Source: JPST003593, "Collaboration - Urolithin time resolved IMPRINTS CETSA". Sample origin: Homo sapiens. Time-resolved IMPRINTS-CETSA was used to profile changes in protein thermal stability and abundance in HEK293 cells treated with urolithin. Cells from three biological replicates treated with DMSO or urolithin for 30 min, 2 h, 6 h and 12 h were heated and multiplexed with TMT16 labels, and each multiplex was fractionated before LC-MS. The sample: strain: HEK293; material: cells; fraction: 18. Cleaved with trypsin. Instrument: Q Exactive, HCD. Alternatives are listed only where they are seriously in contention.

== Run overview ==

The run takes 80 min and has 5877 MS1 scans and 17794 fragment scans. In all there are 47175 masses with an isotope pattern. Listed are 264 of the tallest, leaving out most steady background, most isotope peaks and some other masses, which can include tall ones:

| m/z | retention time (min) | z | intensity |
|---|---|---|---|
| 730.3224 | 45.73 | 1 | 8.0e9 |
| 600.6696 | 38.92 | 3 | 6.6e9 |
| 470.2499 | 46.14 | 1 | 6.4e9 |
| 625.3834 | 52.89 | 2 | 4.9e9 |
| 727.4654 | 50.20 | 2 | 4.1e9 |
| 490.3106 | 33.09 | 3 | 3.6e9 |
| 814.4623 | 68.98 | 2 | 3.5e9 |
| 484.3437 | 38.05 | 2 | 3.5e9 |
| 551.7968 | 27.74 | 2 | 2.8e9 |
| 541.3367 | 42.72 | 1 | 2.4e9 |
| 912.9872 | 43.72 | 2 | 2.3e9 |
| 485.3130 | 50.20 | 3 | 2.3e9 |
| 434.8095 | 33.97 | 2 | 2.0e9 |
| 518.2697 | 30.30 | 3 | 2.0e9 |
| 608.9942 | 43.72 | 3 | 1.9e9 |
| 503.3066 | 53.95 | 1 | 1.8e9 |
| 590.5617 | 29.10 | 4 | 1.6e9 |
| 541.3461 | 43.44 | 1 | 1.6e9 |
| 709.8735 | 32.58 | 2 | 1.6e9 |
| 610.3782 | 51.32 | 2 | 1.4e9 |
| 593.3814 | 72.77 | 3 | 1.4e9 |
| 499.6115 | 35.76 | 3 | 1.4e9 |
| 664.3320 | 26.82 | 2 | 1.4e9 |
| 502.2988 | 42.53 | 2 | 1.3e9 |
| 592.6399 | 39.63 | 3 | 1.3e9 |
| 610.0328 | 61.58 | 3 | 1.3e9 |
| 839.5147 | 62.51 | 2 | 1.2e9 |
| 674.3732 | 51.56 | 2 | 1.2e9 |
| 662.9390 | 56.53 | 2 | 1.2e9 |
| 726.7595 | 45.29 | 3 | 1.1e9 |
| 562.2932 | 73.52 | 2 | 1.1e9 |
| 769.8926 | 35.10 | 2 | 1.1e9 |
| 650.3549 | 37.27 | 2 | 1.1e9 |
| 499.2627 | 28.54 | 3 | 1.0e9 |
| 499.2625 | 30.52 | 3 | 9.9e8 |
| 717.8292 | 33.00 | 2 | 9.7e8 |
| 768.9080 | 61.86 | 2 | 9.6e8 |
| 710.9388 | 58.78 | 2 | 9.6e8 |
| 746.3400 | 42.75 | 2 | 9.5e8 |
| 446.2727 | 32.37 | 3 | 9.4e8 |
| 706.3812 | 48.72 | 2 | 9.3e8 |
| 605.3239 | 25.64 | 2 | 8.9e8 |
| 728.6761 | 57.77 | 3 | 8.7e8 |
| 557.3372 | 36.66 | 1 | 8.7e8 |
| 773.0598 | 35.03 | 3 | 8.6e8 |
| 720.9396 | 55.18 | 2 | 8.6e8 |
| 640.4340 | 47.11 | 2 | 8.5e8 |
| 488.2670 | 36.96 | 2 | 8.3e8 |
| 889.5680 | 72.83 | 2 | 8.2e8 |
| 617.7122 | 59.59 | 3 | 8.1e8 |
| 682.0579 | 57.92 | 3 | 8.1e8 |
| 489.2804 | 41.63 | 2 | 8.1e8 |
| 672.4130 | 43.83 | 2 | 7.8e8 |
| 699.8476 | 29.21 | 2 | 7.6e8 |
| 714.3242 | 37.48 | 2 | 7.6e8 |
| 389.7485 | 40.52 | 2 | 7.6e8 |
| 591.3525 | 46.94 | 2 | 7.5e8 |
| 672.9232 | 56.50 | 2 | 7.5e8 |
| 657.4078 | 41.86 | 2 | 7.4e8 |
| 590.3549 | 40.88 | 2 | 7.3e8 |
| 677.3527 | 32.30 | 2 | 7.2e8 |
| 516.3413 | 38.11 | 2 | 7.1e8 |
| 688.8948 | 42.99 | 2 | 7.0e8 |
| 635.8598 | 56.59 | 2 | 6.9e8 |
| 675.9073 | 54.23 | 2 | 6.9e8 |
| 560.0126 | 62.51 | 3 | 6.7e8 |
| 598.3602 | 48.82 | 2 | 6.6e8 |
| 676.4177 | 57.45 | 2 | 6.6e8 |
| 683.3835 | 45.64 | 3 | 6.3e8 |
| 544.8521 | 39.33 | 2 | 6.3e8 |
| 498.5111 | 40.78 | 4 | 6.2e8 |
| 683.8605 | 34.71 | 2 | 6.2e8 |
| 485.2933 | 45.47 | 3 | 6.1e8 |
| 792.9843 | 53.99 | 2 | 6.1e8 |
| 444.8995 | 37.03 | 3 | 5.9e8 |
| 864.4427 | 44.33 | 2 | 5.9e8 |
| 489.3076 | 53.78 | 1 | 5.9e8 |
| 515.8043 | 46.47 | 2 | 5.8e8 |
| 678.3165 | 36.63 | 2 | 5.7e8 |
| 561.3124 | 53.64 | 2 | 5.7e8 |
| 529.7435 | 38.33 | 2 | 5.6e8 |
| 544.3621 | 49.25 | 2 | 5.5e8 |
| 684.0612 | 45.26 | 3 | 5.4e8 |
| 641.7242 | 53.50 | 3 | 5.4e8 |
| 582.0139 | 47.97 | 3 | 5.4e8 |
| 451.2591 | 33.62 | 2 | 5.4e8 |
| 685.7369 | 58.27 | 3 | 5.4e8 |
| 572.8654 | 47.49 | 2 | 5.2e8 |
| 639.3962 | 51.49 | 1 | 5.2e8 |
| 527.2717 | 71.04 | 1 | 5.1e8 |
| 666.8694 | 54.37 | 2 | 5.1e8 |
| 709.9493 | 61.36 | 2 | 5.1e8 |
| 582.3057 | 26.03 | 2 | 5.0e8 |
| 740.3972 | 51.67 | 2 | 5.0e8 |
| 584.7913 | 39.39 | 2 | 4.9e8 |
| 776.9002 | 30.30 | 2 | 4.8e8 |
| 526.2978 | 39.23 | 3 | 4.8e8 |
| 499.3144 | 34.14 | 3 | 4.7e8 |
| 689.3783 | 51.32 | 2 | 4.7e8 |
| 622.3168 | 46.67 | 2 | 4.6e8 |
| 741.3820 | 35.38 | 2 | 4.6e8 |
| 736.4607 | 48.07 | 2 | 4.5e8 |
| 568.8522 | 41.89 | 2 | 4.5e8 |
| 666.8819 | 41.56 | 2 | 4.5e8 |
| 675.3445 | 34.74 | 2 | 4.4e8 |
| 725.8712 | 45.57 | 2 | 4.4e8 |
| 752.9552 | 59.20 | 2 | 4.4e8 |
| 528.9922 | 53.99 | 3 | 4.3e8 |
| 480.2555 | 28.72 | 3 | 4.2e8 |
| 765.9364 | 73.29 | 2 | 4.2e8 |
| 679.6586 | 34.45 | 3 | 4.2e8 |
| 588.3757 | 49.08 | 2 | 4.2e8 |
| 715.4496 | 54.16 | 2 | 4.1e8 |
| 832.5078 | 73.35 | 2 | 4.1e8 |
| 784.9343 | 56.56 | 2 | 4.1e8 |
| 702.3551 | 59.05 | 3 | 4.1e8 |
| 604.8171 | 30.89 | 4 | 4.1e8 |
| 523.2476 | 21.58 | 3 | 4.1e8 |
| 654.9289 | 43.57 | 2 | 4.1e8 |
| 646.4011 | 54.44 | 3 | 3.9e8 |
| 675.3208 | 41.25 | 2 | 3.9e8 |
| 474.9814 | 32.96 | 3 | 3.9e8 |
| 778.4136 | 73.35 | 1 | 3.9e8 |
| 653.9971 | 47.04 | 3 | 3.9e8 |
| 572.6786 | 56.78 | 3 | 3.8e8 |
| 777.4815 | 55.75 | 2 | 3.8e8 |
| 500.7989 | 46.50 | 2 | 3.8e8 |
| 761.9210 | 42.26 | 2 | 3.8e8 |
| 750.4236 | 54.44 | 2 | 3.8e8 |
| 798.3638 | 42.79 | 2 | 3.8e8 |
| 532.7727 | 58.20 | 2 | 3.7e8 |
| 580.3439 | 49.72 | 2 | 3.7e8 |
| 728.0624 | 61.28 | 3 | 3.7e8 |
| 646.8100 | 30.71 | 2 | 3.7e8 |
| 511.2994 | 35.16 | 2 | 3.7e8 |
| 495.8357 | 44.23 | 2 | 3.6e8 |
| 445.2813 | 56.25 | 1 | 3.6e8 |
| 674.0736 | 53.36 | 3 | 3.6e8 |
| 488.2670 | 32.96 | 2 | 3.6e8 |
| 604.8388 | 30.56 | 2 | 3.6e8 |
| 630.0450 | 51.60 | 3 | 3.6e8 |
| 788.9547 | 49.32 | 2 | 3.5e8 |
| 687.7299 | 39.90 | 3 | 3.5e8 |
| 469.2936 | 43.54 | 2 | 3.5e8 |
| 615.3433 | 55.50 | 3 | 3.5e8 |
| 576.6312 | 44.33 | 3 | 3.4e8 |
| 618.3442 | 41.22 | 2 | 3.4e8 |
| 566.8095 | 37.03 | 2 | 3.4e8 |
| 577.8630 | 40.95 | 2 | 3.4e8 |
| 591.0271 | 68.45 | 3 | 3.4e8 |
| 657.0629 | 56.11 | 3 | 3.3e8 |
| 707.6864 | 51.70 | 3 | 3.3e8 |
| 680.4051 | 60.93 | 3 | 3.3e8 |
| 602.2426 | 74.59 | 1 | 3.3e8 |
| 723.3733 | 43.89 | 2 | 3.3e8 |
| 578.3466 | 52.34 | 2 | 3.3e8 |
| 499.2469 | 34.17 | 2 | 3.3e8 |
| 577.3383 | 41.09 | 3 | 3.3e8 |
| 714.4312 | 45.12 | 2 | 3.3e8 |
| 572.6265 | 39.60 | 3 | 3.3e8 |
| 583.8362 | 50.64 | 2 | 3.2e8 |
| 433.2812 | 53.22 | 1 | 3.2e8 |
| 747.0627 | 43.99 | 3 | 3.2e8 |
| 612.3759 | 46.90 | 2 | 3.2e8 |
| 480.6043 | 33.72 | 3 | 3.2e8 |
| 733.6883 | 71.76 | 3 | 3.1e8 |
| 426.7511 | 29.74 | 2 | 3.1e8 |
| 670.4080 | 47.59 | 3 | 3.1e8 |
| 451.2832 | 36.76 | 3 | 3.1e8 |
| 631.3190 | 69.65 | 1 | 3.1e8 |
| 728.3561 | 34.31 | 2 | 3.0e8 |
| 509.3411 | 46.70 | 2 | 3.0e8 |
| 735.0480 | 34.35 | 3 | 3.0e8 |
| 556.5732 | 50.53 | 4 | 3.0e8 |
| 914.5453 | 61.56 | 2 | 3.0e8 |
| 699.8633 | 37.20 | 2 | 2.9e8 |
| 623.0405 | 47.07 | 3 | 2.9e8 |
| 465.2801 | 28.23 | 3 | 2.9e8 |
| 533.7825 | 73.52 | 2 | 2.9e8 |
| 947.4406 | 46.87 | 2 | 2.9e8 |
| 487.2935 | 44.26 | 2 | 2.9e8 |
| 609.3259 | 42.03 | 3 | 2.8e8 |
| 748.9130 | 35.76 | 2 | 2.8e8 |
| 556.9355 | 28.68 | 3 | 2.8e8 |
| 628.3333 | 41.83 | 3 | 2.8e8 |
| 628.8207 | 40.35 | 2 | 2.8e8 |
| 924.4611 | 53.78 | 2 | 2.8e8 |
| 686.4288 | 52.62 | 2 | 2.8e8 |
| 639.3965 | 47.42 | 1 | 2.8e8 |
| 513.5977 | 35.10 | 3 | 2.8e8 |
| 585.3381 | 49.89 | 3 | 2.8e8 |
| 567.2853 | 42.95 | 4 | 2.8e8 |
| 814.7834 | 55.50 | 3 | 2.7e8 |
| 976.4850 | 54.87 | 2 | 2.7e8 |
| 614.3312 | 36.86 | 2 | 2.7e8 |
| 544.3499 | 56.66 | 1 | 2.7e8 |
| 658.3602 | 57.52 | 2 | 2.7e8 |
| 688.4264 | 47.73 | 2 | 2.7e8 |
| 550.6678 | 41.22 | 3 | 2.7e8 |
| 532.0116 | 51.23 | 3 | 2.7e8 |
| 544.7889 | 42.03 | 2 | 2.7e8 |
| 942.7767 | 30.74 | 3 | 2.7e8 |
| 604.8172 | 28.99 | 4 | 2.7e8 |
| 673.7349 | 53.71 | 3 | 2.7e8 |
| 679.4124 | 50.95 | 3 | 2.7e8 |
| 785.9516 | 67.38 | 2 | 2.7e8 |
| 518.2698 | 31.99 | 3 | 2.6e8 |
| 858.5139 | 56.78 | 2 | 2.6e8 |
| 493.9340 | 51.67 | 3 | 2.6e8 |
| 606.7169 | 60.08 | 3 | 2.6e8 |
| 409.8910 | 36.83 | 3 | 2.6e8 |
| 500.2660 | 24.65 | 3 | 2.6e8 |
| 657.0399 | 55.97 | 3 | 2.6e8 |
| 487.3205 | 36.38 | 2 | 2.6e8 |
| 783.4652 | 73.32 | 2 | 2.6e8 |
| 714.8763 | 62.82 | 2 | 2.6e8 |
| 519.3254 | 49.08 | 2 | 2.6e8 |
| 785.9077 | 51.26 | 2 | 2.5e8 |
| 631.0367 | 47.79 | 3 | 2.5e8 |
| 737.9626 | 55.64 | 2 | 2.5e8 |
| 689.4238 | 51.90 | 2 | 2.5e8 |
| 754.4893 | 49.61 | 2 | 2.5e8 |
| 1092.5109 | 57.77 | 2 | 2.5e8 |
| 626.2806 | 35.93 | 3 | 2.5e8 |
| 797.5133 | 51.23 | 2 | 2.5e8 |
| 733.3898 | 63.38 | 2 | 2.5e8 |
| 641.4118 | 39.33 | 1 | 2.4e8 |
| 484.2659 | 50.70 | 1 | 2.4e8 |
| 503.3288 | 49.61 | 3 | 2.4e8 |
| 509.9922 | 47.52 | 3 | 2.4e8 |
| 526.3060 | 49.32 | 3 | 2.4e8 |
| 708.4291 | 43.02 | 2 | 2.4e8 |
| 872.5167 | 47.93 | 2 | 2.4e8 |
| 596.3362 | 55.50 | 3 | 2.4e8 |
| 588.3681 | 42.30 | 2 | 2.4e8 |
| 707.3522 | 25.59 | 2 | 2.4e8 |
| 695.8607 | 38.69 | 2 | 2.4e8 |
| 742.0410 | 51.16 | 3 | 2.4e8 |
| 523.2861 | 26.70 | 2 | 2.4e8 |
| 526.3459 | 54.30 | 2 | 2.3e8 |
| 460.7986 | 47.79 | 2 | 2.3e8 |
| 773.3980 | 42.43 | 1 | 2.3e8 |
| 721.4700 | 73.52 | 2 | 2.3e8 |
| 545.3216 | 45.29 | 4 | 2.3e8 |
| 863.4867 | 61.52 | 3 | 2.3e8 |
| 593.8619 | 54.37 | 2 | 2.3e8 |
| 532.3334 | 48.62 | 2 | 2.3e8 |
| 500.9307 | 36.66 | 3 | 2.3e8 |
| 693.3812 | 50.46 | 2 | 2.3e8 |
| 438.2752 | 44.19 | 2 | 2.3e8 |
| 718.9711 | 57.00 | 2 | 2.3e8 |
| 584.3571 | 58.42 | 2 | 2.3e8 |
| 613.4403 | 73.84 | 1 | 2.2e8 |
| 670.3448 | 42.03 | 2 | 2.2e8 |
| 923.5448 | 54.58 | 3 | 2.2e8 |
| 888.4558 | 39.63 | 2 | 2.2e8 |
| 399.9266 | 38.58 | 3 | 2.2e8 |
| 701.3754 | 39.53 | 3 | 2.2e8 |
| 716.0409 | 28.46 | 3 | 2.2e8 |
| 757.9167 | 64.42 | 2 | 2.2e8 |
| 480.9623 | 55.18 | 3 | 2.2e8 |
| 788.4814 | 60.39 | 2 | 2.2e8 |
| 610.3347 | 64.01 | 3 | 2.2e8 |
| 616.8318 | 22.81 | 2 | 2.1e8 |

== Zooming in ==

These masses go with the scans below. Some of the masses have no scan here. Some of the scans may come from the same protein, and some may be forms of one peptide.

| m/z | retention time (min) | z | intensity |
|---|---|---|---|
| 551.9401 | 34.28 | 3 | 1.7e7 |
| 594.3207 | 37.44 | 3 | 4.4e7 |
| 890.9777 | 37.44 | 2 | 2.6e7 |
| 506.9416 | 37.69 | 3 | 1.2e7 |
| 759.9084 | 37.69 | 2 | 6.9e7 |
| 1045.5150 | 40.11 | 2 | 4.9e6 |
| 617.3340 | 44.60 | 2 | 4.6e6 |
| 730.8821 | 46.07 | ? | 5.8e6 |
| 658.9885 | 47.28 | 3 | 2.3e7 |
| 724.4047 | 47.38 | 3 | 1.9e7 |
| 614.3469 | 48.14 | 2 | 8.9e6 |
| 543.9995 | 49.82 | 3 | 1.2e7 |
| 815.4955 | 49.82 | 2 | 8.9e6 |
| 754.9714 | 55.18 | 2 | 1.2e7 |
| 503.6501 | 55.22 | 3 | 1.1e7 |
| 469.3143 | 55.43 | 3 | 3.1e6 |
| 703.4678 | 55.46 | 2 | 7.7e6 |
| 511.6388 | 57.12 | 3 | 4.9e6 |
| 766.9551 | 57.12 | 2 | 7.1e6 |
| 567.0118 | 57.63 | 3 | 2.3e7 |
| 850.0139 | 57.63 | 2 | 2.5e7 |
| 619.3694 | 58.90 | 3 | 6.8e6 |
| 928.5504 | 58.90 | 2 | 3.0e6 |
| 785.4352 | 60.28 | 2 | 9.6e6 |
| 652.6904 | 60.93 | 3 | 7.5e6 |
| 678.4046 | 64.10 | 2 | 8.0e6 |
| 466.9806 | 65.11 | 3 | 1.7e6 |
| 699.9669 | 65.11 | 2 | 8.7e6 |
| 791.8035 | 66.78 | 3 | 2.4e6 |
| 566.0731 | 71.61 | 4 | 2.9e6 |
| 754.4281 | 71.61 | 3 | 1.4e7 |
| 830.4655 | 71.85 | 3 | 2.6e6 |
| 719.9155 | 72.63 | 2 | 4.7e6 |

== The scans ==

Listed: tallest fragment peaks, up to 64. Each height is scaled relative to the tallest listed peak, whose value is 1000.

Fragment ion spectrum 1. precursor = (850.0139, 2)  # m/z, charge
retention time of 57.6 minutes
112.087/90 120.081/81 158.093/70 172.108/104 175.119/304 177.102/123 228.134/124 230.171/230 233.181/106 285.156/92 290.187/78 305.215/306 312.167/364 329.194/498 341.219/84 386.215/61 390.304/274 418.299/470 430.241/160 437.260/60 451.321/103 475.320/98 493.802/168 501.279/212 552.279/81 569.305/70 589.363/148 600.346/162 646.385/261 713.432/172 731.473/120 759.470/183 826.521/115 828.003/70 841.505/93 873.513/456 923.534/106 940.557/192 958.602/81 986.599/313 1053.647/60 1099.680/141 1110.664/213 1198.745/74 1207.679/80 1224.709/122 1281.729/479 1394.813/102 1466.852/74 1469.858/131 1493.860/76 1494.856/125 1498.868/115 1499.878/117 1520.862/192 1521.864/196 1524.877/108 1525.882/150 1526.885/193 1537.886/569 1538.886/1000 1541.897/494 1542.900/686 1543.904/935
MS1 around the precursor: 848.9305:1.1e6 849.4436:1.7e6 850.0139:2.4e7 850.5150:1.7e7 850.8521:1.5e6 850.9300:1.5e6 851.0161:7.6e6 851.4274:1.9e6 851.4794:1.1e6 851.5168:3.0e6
Proposed peptide: (+304.21)-LGNGINIIVATPGR (near certain)
From: ATP-dependent RNA helicase DDX18 (DDX18, Q9NVP1)
What each peak is:
175.119  y1
329.194  y3
430.241  y4
501.279  y5
600.346  y6
713.432  y7
826.521  y8
940.557  y9
1053.647  y10
1110.664  y11
1224.709  y12
1281.729  y13
418.299  b1
475.320  b2
589.363  b3
646.385  b4
759.470  b5
873.513  b6
986.599  b7
1099.680  b8
1198.745  b9
158.093  y1-NH3
312.167  y3-NH3
923.534  y9-NH3
1207.679  y12-NH3
390.304  a1
731.473  a5
958.602  a7
841.505  precursor-NH3++
228.134  IN internal
285.156  NGI internal
341.219  INI internal
112.087  imm(R-NH3)
305.215  intact tag

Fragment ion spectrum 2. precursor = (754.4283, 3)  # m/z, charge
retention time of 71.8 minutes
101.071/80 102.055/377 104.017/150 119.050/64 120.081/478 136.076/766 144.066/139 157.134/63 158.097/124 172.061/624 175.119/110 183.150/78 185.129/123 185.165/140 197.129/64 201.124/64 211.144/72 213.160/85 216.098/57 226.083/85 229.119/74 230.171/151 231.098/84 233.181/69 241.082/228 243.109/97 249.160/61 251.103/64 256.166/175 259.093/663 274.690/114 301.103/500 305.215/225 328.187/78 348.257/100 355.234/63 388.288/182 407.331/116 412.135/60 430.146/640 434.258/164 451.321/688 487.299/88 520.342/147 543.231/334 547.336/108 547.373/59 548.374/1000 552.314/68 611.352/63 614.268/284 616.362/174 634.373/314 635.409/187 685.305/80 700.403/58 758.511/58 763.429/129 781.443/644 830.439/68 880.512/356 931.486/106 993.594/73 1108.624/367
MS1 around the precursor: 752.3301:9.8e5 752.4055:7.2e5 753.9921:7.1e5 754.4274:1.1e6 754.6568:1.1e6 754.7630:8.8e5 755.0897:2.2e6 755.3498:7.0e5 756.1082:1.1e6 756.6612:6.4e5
Proposed peptide: (+304.21)-ELSFVLDYINQSPK(+304.21) (near certain)
From: WD repeat-containing protein 75 (WDR75, Q8IWA0)
What each peak is:
451.321  y1
548.374  y2
274.690  y2++
635.409  y3
434.258  b1
634.373  b3
781.443  b4
880.512  b5
993.594  b6
1108.624  b7
616.362  b3-H2O
763.429  b4-H2O
185.165  VL-CO internal
201.124  LS internal
213.160  VL internal
216.098  QS internal
229.119  LD internal
243.109  NQ internal
328.187  VLD internal
101.071  imm(Q)
102.055  imm(E)
120.081  imm(F)
136.076  imm(Y)
305.215  intact tag

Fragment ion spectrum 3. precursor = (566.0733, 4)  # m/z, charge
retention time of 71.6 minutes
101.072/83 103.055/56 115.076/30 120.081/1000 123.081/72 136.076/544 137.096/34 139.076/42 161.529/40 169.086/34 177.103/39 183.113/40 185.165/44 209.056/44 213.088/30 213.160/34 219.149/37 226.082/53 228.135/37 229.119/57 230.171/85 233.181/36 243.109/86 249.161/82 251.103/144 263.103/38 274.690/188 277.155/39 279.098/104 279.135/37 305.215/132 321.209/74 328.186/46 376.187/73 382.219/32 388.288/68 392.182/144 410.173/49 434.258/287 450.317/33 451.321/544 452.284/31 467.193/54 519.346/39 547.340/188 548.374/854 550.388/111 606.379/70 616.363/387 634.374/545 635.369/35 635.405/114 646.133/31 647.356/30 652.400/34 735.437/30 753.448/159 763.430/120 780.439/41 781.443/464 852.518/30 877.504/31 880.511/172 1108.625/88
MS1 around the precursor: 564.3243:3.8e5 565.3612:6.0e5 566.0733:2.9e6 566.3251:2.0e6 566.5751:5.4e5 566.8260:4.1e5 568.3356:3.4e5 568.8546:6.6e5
The same neutral mass as scan 2, at another charge and at about the same time. Shared peaks include scan 2's b3, b4, b5, b7, y1, y2, y2++ and y3.
Proposed peptide: (+304.21)-ELSFVLDYINQSPK(+304.21) (near certain)
From: WD repeat-containing protein 75 (WDR75, Q8IWA0)
What each peak is:
451.321  y1
548.374  y2
274.690  y2++
635.405  y3
877.504  y5
434.258  b1
547.340  b2
634.374  b3
781.443  b4
880.511  b5
1108.625  b7
616.363  b3-H2O
763.430  b4-H2O
519.346  a2
606.379  a3
753.448  a4
852.518  a5
185.165  VL-CO internal
213.160  VL internal
228.135  IN internal
229.119  LD internal
243.109  NQ internal
249.161  YI-CO internal
251.103  DY-CO internal
277.155  YI internal
279.098  DY internal
328.186  VLD internal
392.182  LDY internal
101.072  imm(Q)
120.081  imm(F)
136.076  imm(Y)
305.215  intact tag

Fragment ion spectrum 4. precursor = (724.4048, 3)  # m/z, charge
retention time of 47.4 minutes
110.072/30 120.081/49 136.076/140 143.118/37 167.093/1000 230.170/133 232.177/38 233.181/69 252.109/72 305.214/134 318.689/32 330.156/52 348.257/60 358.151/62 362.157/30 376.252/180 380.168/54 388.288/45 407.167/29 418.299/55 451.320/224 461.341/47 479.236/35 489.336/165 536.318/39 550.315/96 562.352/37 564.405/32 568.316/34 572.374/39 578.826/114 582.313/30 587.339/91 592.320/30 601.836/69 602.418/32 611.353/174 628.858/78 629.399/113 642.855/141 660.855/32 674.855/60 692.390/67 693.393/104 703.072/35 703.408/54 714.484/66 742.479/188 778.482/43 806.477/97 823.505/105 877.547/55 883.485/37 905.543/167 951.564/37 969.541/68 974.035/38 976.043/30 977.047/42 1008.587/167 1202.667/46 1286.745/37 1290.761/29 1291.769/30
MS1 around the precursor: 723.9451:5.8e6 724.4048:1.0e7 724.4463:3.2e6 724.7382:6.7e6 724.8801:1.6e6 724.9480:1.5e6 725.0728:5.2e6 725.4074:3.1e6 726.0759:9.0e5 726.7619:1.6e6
Proposed peptide: (+304.21)-ALM(+15.99)GLYH(+57.02)GQVLC(+57.02)K(+304.21) (very likely)
From: Trifunctional enzyme subunit alpha, mitochondrial (HADHA, P40939)
What each peak is:
451.320  y1
611.353  y2
823.505  y4
951.564  y5
1008.587  y6
1202.667  y7
601.836  y7++
376.252  b1
489.336  b2
693.393  b4
806.477  b5
969.541  b6
582.313  b7++
674.855  b9++
572.374  b3-CH4SO
629.399  b4-CH4SO
742.479  b5-CH4SO
905.543  b6-CH4SO
348.257  a1
461.341  a2
778.482  a5
703.072  precursor-CH4SO+++
380.168  H(+57.02)GQ internal
479.236  H(+57.02)GQV internal
110.072  imm(H)
136.076  imm(Y)
305.214  intact tag
703.408  precursor-CH4SO+++ iso1

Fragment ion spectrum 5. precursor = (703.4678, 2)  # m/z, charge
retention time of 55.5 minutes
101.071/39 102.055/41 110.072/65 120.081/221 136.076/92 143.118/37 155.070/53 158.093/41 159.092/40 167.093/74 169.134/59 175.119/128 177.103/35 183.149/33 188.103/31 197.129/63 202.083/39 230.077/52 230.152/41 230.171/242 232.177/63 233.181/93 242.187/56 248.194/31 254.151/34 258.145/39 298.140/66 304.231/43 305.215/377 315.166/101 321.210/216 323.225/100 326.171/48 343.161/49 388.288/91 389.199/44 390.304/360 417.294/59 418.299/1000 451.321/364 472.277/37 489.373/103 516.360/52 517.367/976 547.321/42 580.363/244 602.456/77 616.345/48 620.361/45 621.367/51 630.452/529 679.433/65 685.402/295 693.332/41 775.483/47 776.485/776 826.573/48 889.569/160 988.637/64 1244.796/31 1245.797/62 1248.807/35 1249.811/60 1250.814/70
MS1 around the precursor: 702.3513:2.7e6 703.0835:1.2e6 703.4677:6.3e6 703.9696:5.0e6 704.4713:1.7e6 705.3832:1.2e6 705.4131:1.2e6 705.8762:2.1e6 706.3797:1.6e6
Proposed peptide: (+304.21)-LVLPVEK(+304.21) (near certain)
From: Nesprin-2 (SYNE2, Q8WXH0)
What each peak is:
451.321  y1
580.363  y2
679.433  y3
776.485  y4
889.569  y5
988.637  y6
418.299  b1
517.367  b2
630.452  b3
826.573  b5
390.304  a1
489.373  a2
602.456  a3
169.134  PV-CO internal
197.129  PV internal
326.171  PVE internal
102.055  imm(E)
305.215  intact tag

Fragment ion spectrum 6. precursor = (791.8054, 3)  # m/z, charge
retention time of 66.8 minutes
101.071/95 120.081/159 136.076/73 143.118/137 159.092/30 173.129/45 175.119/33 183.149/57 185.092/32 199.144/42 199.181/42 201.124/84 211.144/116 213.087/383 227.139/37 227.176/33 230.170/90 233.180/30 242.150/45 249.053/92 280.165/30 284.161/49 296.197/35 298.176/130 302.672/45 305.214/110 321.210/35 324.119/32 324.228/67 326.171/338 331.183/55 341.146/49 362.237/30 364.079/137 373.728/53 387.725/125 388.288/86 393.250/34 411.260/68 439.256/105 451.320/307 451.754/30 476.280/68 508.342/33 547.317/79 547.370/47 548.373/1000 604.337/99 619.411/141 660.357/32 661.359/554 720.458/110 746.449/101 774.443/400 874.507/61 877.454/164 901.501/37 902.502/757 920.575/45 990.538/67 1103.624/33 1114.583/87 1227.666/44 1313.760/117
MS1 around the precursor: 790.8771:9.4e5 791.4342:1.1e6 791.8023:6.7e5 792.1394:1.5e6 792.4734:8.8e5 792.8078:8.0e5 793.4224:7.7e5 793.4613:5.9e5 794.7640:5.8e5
Proposed peptide: (+304.21)-GNAGGIQPDLLISLTAPK(+304.21) (near certain)
From: NAD(P)H-hydrate epimerase (NAXE, Q8NCW5)
What each peak is:
451.320  y1
548.373  y2
619.411  y3
720.458  y4
920.575  y6
362.237  b1
476.280  b2
547.317  b3
604.337  b4
661.359  b5
774.443  b6
902.502  b7
1114.583  b9
1227.666  b10
746.449  a6
874.507  a7
173.129  IS-CO internal
185.092  PD-CO internal
199.181  LL-CO internal
201.124  IS internal
213.087  PD internal
227.176  LL internal
242.150  IQ internal
326.171  PDL internal
341.146  QPD internal
439.256  PDLL internal
101.071  imm(Q)
305.214  intact tag

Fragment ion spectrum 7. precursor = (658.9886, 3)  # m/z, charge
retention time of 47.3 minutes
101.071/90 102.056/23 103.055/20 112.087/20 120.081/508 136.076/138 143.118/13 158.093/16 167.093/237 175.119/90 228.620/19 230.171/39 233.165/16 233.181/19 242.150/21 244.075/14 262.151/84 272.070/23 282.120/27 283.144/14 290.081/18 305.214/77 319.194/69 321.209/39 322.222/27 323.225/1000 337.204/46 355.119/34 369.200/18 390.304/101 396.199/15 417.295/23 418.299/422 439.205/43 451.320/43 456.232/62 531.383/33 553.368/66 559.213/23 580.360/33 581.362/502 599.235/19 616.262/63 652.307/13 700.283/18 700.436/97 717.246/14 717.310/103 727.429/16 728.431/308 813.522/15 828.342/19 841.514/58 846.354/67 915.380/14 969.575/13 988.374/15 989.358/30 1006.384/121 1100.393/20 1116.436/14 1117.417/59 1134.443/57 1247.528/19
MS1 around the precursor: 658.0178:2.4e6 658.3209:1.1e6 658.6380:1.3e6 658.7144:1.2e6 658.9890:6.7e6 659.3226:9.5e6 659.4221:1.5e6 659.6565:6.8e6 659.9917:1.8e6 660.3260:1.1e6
Proposed peptide: (+304.21)-LYFLQC(+57.02)ETC(+57.02)H(+57.02)SR (very likely)
From: Eukaryotic translation initiation factor 2 subunit 2 (EIF2S2, P20042)
What each peak is:
175.119  y1
262.151  y2
456.232  y3
228.620  y3++
616.262  y4
717.310  y5
846.354  y6
1006.384  y7
1134.443  y8
1247.528  y9
418.299  b1
581.362  b2
728.431  b3
841.514  b4
969.575  b5
158.093  y1-NH3
439.205  y3-NH3
599.235  y4-NH3
700.283  y5-NH3
828.342  y6-H2O
988.374  y7-H2O
989.358  y7-NH3
1116.436  y8-H2O
1117.417  y8-NH3
559.213  y8-NH3++
390.304  a1
553.368  a2
700.436  a3
813.522  a4
242.150  LQ internal
272.070  C(+57.02)E-H2O internal
282.120  H(+57.02)S internal
290.081  C(+57.02)E internal
355.119  C(+57.02)H(+57.02) internal
101.071  imm(Q)
102.056  imm(E)
112.087  imm(R-NH3)
120.081  imm(F)
136.076  imm(Y)
305.214  intact tag

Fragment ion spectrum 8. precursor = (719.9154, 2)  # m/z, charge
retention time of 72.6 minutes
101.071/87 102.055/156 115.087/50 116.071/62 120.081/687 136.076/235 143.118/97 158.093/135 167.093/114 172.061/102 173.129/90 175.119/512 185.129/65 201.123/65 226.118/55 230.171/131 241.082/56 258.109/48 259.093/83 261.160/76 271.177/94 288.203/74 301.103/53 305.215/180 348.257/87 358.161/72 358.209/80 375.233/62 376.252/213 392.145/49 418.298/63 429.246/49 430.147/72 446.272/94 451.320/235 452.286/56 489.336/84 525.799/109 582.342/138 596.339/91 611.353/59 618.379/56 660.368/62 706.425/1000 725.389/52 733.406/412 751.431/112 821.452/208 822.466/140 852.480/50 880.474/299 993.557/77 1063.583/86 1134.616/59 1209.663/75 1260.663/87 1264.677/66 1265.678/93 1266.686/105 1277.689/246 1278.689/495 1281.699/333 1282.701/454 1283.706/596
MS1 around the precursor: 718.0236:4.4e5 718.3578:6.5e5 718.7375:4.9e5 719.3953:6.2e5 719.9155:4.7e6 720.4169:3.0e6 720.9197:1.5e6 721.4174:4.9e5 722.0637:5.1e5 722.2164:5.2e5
Proposed peptide: (+304.21)-ALEDFLASLR (near certain)
From: Nesprin-2 (SYNE2, Q8WXH0)
What each peak is:
175.119  y1
288.203  y2
375.233  y3
446.272  y4
706.425  y6
821.452  y7
1063.583  y9
376.252  b1
489.336  b2
618.379  b3
733.406  b4
880.474  b5
993.557  b6
158.093  y1-NH3
271.177  y2-NH3
358.209  y3-NH3
429.246  y4-NH3
348.257  a1
852.480  a5
173.129  SL-CO internal
185.129  LA internal
201.123  SL internal
261.160  FL internal
358.161  LED internal
392.145  EDF internal
102.055  imm(E)
120.081  imm(F)
305.215  intact tag

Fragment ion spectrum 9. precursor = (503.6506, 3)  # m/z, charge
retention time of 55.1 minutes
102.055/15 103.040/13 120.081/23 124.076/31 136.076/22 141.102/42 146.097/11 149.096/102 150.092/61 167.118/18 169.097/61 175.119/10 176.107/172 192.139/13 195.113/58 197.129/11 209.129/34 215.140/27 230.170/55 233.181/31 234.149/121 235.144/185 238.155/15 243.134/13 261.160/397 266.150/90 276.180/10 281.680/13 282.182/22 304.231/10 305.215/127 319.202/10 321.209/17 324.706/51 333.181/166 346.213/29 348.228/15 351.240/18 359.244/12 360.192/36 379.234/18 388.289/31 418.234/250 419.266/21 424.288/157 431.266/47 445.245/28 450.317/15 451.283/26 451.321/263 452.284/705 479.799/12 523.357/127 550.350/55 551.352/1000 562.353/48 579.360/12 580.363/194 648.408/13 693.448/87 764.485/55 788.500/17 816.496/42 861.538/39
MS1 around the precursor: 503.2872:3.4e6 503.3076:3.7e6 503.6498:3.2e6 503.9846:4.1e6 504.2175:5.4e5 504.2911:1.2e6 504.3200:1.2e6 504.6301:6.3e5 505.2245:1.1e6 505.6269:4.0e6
Proposed peptide: (+304.21)-FVPPALEK(+304.21) (near certain)
From: NAD(P)H-hydrate epimerase (NAXE, Q8NCW5)
What each peak is:
451.321  y1
580.363  y2
693.448  y3
764.485  y4
861.538  y5
479.799  y6++
452.284  b1
551.352  b2
648.408  b3
816.496  b5
562.353  y2-H2O
281.680  y2-H2O++
424.288  a1
523.357  a2
788.500  a5
141.102  PA-CO internal
167.118  PP-CO internal
169.097  PA internal
195.113  PP internal
197.129  VP internal
215.140  LE-CO internal
243.134  LE internal
266.150  PPA internal
282.182  PAL internal
379.234  PPAL internal
102.055  imm(E)
120.081  imm(F)
305.215  intact tag

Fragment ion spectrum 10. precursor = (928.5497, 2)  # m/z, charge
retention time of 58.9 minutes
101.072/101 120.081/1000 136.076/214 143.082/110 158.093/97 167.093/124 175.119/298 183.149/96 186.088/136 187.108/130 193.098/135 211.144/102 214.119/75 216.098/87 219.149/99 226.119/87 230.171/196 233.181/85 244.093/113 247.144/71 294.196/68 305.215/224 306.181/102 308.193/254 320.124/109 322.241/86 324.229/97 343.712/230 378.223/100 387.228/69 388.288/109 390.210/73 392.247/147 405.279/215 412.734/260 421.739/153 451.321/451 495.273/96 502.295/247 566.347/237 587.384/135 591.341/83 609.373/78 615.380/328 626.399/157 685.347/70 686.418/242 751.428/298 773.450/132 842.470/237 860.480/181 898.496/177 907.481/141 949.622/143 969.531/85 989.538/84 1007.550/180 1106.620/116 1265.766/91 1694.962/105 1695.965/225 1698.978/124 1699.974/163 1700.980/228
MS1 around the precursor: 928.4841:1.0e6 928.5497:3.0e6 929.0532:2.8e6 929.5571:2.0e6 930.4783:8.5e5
Proposed peptide: (+304.21)-SAQGTSAPLLPLLQR (very likely)
From: E3 ubiquitin-protein ligase HERC2 (HERC2, O95714)
What each peak is:
175.119  y1
626.399  y5
949.622  y8
1265.766  y12
392.247  b1
591.341  b3
907.481  b7
158.093  y1-NH3
609.373  y5-NH3
101.072  imm(Q)
305.215  intact tag

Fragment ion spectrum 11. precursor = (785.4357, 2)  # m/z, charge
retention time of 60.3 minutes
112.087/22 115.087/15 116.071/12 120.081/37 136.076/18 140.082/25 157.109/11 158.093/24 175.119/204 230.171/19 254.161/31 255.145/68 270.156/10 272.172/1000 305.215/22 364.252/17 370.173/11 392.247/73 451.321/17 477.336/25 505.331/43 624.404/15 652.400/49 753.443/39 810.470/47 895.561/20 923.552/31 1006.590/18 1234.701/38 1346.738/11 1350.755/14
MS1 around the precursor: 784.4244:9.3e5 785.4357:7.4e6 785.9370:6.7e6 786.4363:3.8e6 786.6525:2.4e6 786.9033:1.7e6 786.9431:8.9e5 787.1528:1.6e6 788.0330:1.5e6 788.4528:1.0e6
Proposed peptide: (+304.21)-SIFTGLM(+15.99)IDPR (near certain)
From: WD repeat-containing protein 75 (WDR75, Q8IWA0)
What each peak is:
175.119  y1
272.172  y2
392.247  b1
505.331  b2
652.400  b3
753.443  b4
810.470  b5
923.552  b6
157.109  y1-H2O
158.093  y1-NH3
254.161  y2-H2O
255.145  y2-NH3
370.173  y3-NH3
1006.590  b7-CH4SO
1234.701  b9-CH4SO
364.252  a1
477.336  a2
624.404  a3
895.561  a6
112.087  imm(R-NH3)
120.081  imm(F)
305.215  intact tag

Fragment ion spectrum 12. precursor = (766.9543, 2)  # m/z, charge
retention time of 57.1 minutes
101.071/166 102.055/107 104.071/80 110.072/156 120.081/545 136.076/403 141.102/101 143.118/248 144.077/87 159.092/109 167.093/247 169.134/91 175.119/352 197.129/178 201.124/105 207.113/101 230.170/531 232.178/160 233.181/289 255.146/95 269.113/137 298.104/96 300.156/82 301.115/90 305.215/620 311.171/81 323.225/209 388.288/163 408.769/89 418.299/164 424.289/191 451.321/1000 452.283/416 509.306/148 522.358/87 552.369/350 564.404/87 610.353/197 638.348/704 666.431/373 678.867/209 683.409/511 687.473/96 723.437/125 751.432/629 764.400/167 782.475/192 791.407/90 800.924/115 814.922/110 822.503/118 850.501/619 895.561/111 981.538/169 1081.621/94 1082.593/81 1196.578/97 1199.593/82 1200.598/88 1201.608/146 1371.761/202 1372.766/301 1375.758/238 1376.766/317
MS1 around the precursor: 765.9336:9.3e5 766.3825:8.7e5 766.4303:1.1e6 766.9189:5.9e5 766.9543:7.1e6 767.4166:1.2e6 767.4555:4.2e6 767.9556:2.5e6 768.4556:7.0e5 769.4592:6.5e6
Proposed peptide: (+304.21)-FGELVMTK(+304.21) (near certain)
From: Trifunctional enzyme subunit alpha, mitochondrial (HADHA, P40939)
What each peak is:
451.321  y1
552.369  y2
683.409  y3
782.475  y4
895.561  y5
1081.621  y7
452.283  b1
509.306  b2
638.348  b3
751.432  b4
850.501  b5
981.538  b6
1082.593  b7
424.289  a1
610.353  a3
723.437  a4
822.503  a5
300.156  GEL internal
102.055  imm(E)
120.081  imm(F)
305.215  intact tag

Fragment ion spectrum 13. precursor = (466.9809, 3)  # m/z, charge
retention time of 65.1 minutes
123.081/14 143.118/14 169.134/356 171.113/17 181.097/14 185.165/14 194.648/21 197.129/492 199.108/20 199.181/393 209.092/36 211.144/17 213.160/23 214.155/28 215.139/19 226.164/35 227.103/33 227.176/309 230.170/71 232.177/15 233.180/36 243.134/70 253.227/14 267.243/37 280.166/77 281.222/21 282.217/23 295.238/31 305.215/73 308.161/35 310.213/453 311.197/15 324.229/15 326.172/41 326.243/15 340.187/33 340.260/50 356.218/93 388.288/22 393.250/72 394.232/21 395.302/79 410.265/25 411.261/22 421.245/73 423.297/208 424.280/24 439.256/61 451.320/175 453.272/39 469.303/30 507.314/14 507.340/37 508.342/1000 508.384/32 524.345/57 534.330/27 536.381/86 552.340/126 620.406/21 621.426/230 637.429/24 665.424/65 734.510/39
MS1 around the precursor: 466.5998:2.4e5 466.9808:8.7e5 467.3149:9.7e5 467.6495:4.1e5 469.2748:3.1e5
Proposed peptide: LLEPVLLLGK(+304.21) (near certain)
From: Small ribosomal subunit protein uS9 (RPS16, P62249)
What each peak is:
451.320  y1
226.164  y1++
508.342  y2
621.426  y3
734.510  y4
227.176  b2
356.218  b3
453.272  b4
552.340  b5
665.424  b6
534.330  b5-H2O
199.181  a2
524.345  a5
637.429  a6
143.118  LG-CO internal
169.134  PV-CO internal
171.113  LG internal
185.165  VL-CO internal
197.129  PV internal
199.108  EP-CO internal
209.092  EP-H2O internal
213.160  VL internal
215.139  LE-CO internal
227.103  EP internal
243.134  LE internal
308.161  EPV-H2O internal
310.213  PVL internal
326.172  EPV internal
326.243  VLL internal
340.187  LEP internal
340.260  LLL internal
423.297  PVLL internal
439.256  LEPV internal
536.381  PVLLL internal
305.215  intact tag

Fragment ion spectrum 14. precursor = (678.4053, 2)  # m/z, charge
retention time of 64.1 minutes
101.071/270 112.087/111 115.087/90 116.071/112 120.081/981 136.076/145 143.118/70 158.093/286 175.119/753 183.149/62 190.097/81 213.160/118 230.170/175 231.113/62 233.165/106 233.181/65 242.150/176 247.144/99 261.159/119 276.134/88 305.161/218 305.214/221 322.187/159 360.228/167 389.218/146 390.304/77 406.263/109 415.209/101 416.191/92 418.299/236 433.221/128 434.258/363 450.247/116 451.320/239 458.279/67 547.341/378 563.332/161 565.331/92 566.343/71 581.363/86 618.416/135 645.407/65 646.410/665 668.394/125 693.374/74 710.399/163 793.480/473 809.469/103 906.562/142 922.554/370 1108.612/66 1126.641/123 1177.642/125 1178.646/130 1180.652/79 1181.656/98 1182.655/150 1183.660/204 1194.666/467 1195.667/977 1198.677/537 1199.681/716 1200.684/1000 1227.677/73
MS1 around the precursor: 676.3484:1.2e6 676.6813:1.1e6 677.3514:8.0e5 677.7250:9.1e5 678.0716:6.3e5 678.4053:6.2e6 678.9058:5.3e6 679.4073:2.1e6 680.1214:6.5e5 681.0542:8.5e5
Proposed peptide: (+304.21)-ELVFLQFR (near certain)
From: Proton-activated chloride channel (PACC1, Q9H813)
What each peak is:
175.119  y1
322.187  y2
450.247  y3
563.332  y4
710.399  y5
809.469  y6
922.554  y7
434.258  b1
547.341  b2
646.410  b3
793.480  b4
906.562  b5
158.093  y1-NH3
305.161  y2-NH3
433.221  y3-NH3
693.374  y5-NH3
406.263  a1
618.416  a3
213.160  LV internal
233.165  FL-CO internal
242.150  LQ internal
247.144  VF internal
261.159  FL internal
276.134  QF internal
360.228  LVF internal
389.218  FLQ internal
101.071  imm(Q)
112.087  imm(R-NH3)
120.081  imm(F)
305.214  intact tag

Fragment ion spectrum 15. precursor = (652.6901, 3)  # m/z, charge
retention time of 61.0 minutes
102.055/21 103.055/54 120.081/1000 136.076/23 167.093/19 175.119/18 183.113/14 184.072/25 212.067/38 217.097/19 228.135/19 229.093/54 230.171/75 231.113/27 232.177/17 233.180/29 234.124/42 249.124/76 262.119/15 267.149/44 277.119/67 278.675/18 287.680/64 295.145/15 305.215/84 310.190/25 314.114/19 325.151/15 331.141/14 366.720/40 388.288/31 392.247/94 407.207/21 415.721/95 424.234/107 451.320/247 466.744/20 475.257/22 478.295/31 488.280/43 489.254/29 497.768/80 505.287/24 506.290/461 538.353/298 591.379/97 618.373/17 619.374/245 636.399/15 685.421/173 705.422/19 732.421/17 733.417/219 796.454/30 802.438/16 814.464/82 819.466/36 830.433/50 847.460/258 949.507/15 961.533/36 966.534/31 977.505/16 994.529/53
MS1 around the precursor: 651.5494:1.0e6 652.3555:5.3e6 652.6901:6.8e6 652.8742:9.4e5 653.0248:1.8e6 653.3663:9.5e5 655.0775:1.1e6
Proposed peptide: (+304.21)-SNINNFFEFSK(+304.21) via the M+1 peak (near certain)
From: Nesprin-2 (SYNE2, Q8WXH0)
What each peak is:
451.320  y1
538.353  y2
685.421  y3
814.464  y4
961.533  y5
392.247  b1
506.290  b2
619.374  b3
733.417  b4
847.460  b5
994.529  b6
796.454  y4-H2O
488.280  b2-H2O
830.433  b5-NH3
977.505  b6-NH3
478.295  a2
591.379  a3
705.422  a4
819.466  a5
966.534  a6
228.135  NI internal
229.093  NN internal
234.124  NF-CO internal
249.124  FE-CO internal
262.119  NF internal
267.149  FF-CO internal
277.119  FE internal
295.145  FF internal
102.055  imm(E)
120.081  imm(F)
305.215  intact tag

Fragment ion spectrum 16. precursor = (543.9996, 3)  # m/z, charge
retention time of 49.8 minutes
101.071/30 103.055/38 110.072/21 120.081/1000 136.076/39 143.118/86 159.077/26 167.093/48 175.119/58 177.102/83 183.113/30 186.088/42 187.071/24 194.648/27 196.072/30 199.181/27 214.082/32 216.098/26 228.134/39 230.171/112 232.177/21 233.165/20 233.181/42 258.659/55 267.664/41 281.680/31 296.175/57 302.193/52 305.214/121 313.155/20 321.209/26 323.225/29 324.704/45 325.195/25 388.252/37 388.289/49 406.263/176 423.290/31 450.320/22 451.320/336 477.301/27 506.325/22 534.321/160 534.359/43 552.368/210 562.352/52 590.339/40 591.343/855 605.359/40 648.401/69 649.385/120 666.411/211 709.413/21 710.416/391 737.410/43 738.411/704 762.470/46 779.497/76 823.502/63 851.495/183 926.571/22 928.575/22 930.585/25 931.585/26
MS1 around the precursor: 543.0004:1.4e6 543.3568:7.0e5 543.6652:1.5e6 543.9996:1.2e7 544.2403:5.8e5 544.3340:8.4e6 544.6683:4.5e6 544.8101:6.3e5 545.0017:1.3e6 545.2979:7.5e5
Proposed peptide: (+304.21)-TQGFILNTK(+304.21) (near certain)
From: WD repeat-containing protein 75 (WDR75, Q8IWA0)
What each peak is:
451.320  y1
552.368  y2
666.411  y3
779.497  y4
406.263  b1
534.321  b2
591.343  b3
738.411  b4
851.495  b5
534.359  y2-H2O
648.401  y3-H2O
649.385  y3-NH3
324.704  y3-H2O++
325.195  y3-NH3++
762.470  y4-NH3
506.325  a2
710.416  a4
823.502  a5
186.088  QG internal
216.098  NT internal
228.134  LN internal
101.071  imm(Q)
120.081  imm(F)
305.214  intact tag

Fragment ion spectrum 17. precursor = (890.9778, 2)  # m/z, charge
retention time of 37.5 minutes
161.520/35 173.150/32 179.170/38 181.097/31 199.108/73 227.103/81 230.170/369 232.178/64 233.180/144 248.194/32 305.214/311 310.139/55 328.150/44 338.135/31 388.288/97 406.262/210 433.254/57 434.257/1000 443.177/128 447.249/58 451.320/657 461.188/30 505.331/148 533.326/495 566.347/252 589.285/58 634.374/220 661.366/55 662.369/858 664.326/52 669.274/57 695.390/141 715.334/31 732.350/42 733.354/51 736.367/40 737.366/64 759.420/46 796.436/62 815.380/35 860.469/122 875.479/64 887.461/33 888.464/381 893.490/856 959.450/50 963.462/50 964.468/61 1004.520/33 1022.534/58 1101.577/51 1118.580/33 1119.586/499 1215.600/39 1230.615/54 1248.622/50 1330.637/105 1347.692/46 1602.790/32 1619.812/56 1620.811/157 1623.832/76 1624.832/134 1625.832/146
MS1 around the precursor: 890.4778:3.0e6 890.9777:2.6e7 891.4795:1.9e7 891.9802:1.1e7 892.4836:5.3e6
Proposed peptide: (+304.21)-EVEPEPTEDK(+304.21) (near certain)
From: Eukaryotic translation initiation factor 2 subunit 2 (EIF2S2, P20042)
What each peak is:
451.320  y1
566.347  y2
695.390  y3
796.436  y4
893.490  y5
447.249  y5++
1022.534  y6
1119.586  y7
1248.622  y8
1347.692  y9
434.257  b1
533.326  b2
662.369  b3
759.420  b4
888.464  b5
1215.600  b8
1330.637  b9
875.479  y5-H2O
1004.520  y6-H2O
1101.577  y7-H2O
1230.615  y8-H2O
406.262  a1
505.331  a2
634.374  a3
860.469  a5
181.097  PT-H2O internal
199.108  PT internal
227.103  EP internal
310.139  EPT-H2O internal
328.150  EPT internal
443.177  PTED internal
669.274  PEPTED internal
305.214  intact tag

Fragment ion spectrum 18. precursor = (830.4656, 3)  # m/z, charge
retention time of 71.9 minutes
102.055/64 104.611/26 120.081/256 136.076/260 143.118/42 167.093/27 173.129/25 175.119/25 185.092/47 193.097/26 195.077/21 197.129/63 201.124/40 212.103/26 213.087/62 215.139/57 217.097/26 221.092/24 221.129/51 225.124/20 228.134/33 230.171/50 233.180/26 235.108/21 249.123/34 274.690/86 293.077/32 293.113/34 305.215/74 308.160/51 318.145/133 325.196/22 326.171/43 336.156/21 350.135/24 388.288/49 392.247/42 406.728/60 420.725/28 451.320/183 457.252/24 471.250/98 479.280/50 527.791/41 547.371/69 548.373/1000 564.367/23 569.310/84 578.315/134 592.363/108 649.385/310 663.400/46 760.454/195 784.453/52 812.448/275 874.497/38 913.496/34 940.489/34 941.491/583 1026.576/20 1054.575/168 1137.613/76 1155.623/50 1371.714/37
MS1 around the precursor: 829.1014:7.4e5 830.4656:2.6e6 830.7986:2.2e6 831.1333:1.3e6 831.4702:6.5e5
Proposed peptide: (+304.21)-SSLGYEITFSLLNPDPK(+304.21) (near certain)
From: GPI-anchor transamidase component PIGS (PIGS, Q96S52)
What each peak is:
451.320  y1
548.373  y2
274.690  y2++
663.400  y3
760.454  y4
874.497  y5
392.247  b1
479.280  b2
592.363  b3
649.385  b4
812.448  b5
941.491  b6
1054.575  b7
1155.623  b8
1137.613  b8-H2O
1371.714  b10-H2O
564.367  a3
784.453  a5
913.496  a6
1026.576  a7
173.129  SL-CO internal
185.092  PD-CO internal
193.097  GY-CO internal
197.129  IT-H2O internal
201.124  SL internal
212.103  NP internal
213.087  PD internal
215.139  IT internal
217.097  FS-H2O internal
221.092  GY internal
221.129  TF-CO internal
228.134  LN internal
235.108  FS internal
249.123  TF internal
293.113  YE internal
318.145  TFS-H2O internal
336.156  TFS internal
350.135  GYE internal
102.055  imm(E)
120.081  imm(F)
136.076  imm(Y)
305.215  intact tag

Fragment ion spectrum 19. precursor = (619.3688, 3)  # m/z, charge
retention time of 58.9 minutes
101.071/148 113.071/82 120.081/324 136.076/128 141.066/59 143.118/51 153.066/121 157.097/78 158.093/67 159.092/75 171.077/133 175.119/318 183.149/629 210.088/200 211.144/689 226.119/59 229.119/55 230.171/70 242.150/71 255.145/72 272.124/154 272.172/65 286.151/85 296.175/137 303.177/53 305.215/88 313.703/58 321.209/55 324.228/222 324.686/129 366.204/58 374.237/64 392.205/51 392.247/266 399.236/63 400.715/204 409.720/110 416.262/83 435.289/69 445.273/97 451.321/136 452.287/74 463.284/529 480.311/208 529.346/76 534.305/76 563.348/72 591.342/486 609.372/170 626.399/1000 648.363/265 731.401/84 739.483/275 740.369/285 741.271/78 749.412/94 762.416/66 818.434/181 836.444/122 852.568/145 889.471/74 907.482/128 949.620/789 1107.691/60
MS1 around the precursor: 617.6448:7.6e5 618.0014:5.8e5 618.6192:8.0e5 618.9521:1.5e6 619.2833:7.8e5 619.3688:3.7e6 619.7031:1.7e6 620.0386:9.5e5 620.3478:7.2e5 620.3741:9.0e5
Same neutral mass as scan 10, in a different charge state and at about the same time. The peaks in common include scan 10's b1, b3, b7, y1, y5 and y8.
Proposed peptide: (+304.21)-SAQGTSAPLLPLLQR (near certain)
From: E3 ubiquitin-protein ligase HERC2 (HERC2, O95714)
What each peak is:
175.119  y1
303.177  y2
416.262  y3
529.346  y4
626.399  y5
313.703  y5++
739.483  y6
852.568  y7
949.620  y8
1107.691  y10
392.247  b1
463.284  b2
591.342  b3
648.363  b4
749.412  b5
836.444  b6
907.482  b7
158.093  y1-NH3
286.151  y2-NH3
399.236  y3-NH3
609.372  y5-NH3
445.273  b2-H2O
731.401  b5-H2O
818.434  b6-H2O
889.471  b7-H2O
435.289  a2
563.348  a3
183.149  PL-CO internal
211.144  PL internal
242.150  LQ internal
324.228  PLL internal
452.287  PLLQ internal
101.071  imm(Q)
305.215  intact tag

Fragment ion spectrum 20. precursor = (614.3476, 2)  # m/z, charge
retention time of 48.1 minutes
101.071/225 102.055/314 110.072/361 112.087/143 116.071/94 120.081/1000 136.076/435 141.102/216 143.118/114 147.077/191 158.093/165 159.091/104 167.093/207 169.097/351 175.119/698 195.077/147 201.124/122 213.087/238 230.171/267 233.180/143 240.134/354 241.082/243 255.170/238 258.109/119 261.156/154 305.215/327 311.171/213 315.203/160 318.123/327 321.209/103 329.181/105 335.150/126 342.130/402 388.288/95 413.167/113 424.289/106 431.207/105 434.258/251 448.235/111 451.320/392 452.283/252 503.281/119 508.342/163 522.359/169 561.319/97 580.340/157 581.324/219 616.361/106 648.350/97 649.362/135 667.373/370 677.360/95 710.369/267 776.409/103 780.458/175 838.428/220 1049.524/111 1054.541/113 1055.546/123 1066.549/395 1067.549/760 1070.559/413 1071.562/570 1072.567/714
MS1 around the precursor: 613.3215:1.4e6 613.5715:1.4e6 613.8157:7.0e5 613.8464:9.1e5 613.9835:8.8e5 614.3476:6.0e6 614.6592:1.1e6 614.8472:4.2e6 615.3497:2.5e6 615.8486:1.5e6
Proposed peptide: (+304.21)-FQSIIC(+57.02)R (near certain)
From: E3 ubiquitin-protein ligase HERC2 (HERC2, O95714)
What each peak is:
175.119  y1
335.150  y2
448.235  y3
561.319  y4
648.350  y5
776.409  y6
452.283  b1
580.340  b2
667.373  b3
780.458  b4
158.093  y1-NH3
318.123  y2-NH3
431.207  y3-NH3
649.362  b3-H2O
424.289  a1
311.171  QSI-H2O internal
329.181  QSI internal
101.071  imm(Q)
112.087  imm(R-NH3)
120.081  imm(F)
305.215  intact tag

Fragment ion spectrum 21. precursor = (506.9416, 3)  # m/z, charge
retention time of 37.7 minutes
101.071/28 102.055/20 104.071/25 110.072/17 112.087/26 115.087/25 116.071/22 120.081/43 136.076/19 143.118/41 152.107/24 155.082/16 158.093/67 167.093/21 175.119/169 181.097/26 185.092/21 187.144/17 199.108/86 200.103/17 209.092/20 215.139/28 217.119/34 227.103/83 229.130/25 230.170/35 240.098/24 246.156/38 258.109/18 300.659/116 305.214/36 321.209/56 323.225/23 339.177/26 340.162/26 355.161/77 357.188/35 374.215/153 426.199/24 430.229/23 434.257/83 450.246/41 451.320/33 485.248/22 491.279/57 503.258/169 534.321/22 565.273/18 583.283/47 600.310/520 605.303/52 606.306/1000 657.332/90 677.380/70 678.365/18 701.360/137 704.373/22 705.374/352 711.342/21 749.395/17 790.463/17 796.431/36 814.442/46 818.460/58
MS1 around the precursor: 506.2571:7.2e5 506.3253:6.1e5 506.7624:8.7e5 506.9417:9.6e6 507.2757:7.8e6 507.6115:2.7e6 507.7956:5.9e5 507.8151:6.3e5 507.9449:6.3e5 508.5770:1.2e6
Proposed peptide: (+304.21)-EGDVLTPEQAR (near certain)
From: mRNA turnover protein 4 homolog (MRTO4, Q9UKD2)
What each peak is:
175.119  y1
246.156  y2
374.215  y3
503.258  y4
600.310  y5
300.659  y5++
701.360  y6
814.442  y7
434.257  b1
491.279  b2
606.306  b3
705.374  b4
818.460  b5
158.093  y1-NH3
229.130  y2-NH3
357.188  y3-NH3
485.248  y4-H2O
583.283  y5-NH3
796.431  y7-H2O
677.380  a4
790.463  a5
181.097  TP-H2O internal
187.144  LT-CO internal
199.108  TP internal
200.103  QA internal
209.092  PE-H2O internal
215.139  LT internal
227.103  PE internal
240.098  EQ-H2O internal
258.109  EQ internal
355.161  PEQ internal
426.199  PEQA internal
101.071  imm(Q)
102.055  imm(E)
112.087  imm(R-NH3)
305.214  intact tag

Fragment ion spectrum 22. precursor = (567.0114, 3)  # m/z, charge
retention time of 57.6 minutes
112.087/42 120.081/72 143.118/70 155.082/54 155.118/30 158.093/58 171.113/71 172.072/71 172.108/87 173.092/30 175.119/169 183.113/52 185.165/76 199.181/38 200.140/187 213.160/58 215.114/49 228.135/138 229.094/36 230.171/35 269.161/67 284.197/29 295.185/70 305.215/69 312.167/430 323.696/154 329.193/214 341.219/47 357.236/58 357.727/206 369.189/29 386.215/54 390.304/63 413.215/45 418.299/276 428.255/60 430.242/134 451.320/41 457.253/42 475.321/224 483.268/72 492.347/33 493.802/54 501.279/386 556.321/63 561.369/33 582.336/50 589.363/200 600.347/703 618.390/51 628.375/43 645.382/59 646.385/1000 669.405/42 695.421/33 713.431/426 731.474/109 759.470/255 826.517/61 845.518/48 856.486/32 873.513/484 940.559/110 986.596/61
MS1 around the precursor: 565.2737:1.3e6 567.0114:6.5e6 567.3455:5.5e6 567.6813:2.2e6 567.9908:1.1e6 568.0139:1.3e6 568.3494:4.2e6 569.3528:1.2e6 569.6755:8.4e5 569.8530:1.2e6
The same neutral mass as scan 1, in a different charge state and at about the same time. Recurring here: scan 1's y1, y3, y4, y5, y6, y7, y8 and y9.
Proposed peptide: (+304.21)-LGNGINIIVATPGR (near certain)
From: ATP-dependent RNA helicase DDX18 (DDX18, Q9NVP1)
What each peak is:
175.119  y1
329.193  y3
430.242  y4
501.279  y5
600.347  y6
713.431  y7
826.517  y8
940.559  y9
418.299  b1
475.321  b2
589.363  b3
646.385  b4
759.470  b5
873.513  b6
986.596  b7
158.093  y1-NH3
215.114  y2-NH3
312.167  y3-NH3
413.215  y4-NH3
483.268  y5-H2O
582.336  y6-H2O
695.421  y7-H2O
628.375  b4-H2O
856.486  b6-NH3
390.304  a1
561.369  a3
618.390  a4
731.474  a5
845.518  a6
143.118  GI-CO internal
155.082  PG internal
171.113  GI internal
172.072  GN internal
173.092  AT internal
185.165  IV-CO internal
200.140  IN-CO internal
213.160  IV internal
228.135  IN internal
229.094  GNG internal
284.197  IVA internal
341.219  INI internal
112.087  imm(R-NH3)
305.215  intact tag

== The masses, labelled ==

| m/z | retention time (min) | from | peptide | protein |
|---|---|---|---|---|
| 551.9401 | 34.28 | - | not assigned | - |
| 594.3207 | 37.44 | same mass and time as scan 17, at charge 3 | (+304.21)-EVEPEPTEDK(+304.21) | EIF2S2 |
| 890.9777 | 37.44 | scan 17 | (+304.21)-EVEPEPTEDK(+304.21) | EIF2S2 |
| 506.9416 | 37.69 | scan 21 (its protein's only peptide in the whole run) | (+304.21)-EGDVLTPEQAR | MRTO4 (rests on one peptide) |
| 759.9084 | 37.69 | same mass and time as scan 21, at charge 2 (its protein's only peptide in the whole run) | (+304.21)-EGDVLTPEQAR | MRTO4 (rests on one peptide) |
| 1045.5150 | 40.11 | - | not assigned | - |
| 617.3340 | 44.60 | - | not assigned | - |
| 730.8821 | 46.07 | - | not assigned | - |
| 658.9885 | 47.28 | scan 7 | (+304.21)-LYFLQC(+57.02)ETC(+57.02)H(+57.02)SR | EIF2S2 |
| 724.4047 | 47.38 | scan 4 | (+304.21)-ALM(+15.99)GLYH(+57.02)GQVLC(+57.02)K(+304.21) | HADHA |
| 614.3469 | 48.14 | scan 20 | (+304.21)-FQSIIC(+57.02)R | HERC2 |
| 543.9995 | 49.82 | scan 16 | (+304.21)-TQGFILNTK(+304.21) | WDR75 |
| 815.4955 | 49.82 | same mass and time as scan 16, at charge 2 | (+304.21)-TQGFILNTK(+304.21) | WDR75 |
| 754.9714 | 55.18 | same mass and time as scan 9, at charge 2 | (+304.21)-FVPPALEK(+304.21) | NAXE |
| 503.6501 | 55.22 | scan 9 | (+304.21)-FVPPALEK(+304.21) | NAXE |
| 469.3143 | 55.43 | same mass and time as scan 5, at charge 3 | (+304.21)-LVLPVEK(+304.21) | SYNE2 |
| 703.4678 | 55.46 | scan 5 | (+304.21)-LVLPVEK(+304.21) | SYNE2 |
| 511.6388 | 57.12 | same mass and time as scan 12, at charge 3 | (+304.21)-FGELVMTK(+304.21) | HADHA |
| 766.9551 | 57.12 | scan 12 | (+304.21)-FGELVMTK(+304.21) | HADHA |
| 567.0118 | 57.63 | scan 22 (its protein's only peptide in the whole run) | (+304.21)-LGNGINIIVATPGR | DDX18 (rests on one peptide) |
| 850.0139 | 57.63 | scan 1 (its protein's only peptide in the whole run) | (+304.21)-LGNGINIIVATPGR | DDX18 (rests on one peptide) |
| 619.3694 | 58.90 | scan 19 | (+304.21)-SAQGTSAPLLPLLQR | HERC2 |
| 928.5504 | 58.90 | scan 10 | (+304.21)-SAQGTSAPLLPLLQR | HERC2 |
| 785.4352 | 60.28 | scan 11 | (+304.21)-SIFTGLM(+15.99)IDPR | WDR75 |
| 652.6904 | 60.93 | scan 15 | (+304.21)-SNINNFFEFSK(+304.21) via the M+1 peak | SYNE2 |
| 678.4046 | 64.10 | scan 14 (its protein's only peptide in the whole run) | (+304.21)-ELVFLQFR | PACC1 (rests on one peptide) |
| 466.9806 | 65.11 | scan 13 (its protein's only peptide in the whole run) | LLEPVLLLGK(+304.21) | RPS16 (rests on one peptide) |
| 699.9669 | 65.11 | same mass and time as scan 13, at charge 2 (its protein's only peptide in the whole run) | LLEPVLLLGK(+304.21) | RPS16 (rests on one peptide) |
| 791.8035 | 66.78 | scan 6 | (+304.21)-GNAGGIQPDLLISLTAPK(+304.21) | NAXE |
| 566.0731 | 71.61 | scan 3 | (+304.21)-ELSFVLDYINQSPK(+304.21) | WDR75 |
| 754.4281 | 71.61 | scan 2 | (+304.21)-ELSFVLDYINQSPK(+304.21) | WDR75 |
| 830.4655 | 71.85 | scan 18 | (+304.21)-SSLGYEITFSLLNPDPK(+304.21) | PIGS |
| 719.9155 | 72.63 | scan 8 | (+304.21)-ALEDFLASLR | SYNE2 |

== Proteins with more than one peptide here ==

- Scans 2, 3, 11 and 16: 3 peptides of WD repeat-containing protein 75 (WDR75, Q8IWA0). These scans cover residues 146-159, 335-345 and 428-436 of its 830 residues.
- Scans 4 and 12: 2 peptides of Trifunctional enzyme subunit alpha, mitochondrial (HADHA, P40939). These scans cover residues 327-334 and 338-350 of its 763 residues.
- Scans 5, 8 and 15: 3 peptides of Nesprin-2 (SYNE2, Q8WXH0). These scans cover residues 1223-1229, 1324-1333 and 4986-4996 of its 6885 residues.
- Scans 6 and 9: 2 peptides of NAD(P)H-hydrate epimerase (NAXE, Q8NCW5). These scans cover residues 228-245 and 262-269 of its 288 residues.
- Scans 7 and 17: 2 peptides of Eukaryotic translation initiation factor 2 subunit 2 (EIF2S2, P20042). These scans cover residues 43-52 and 297-308 of its 333 residues.
- Scans 10, 19 and 20: 2 peptides of E3 ubiquitin-protein ligase HERC2 (HERC2, O95714). These scans cover residues 329-350 of its 4834 residues.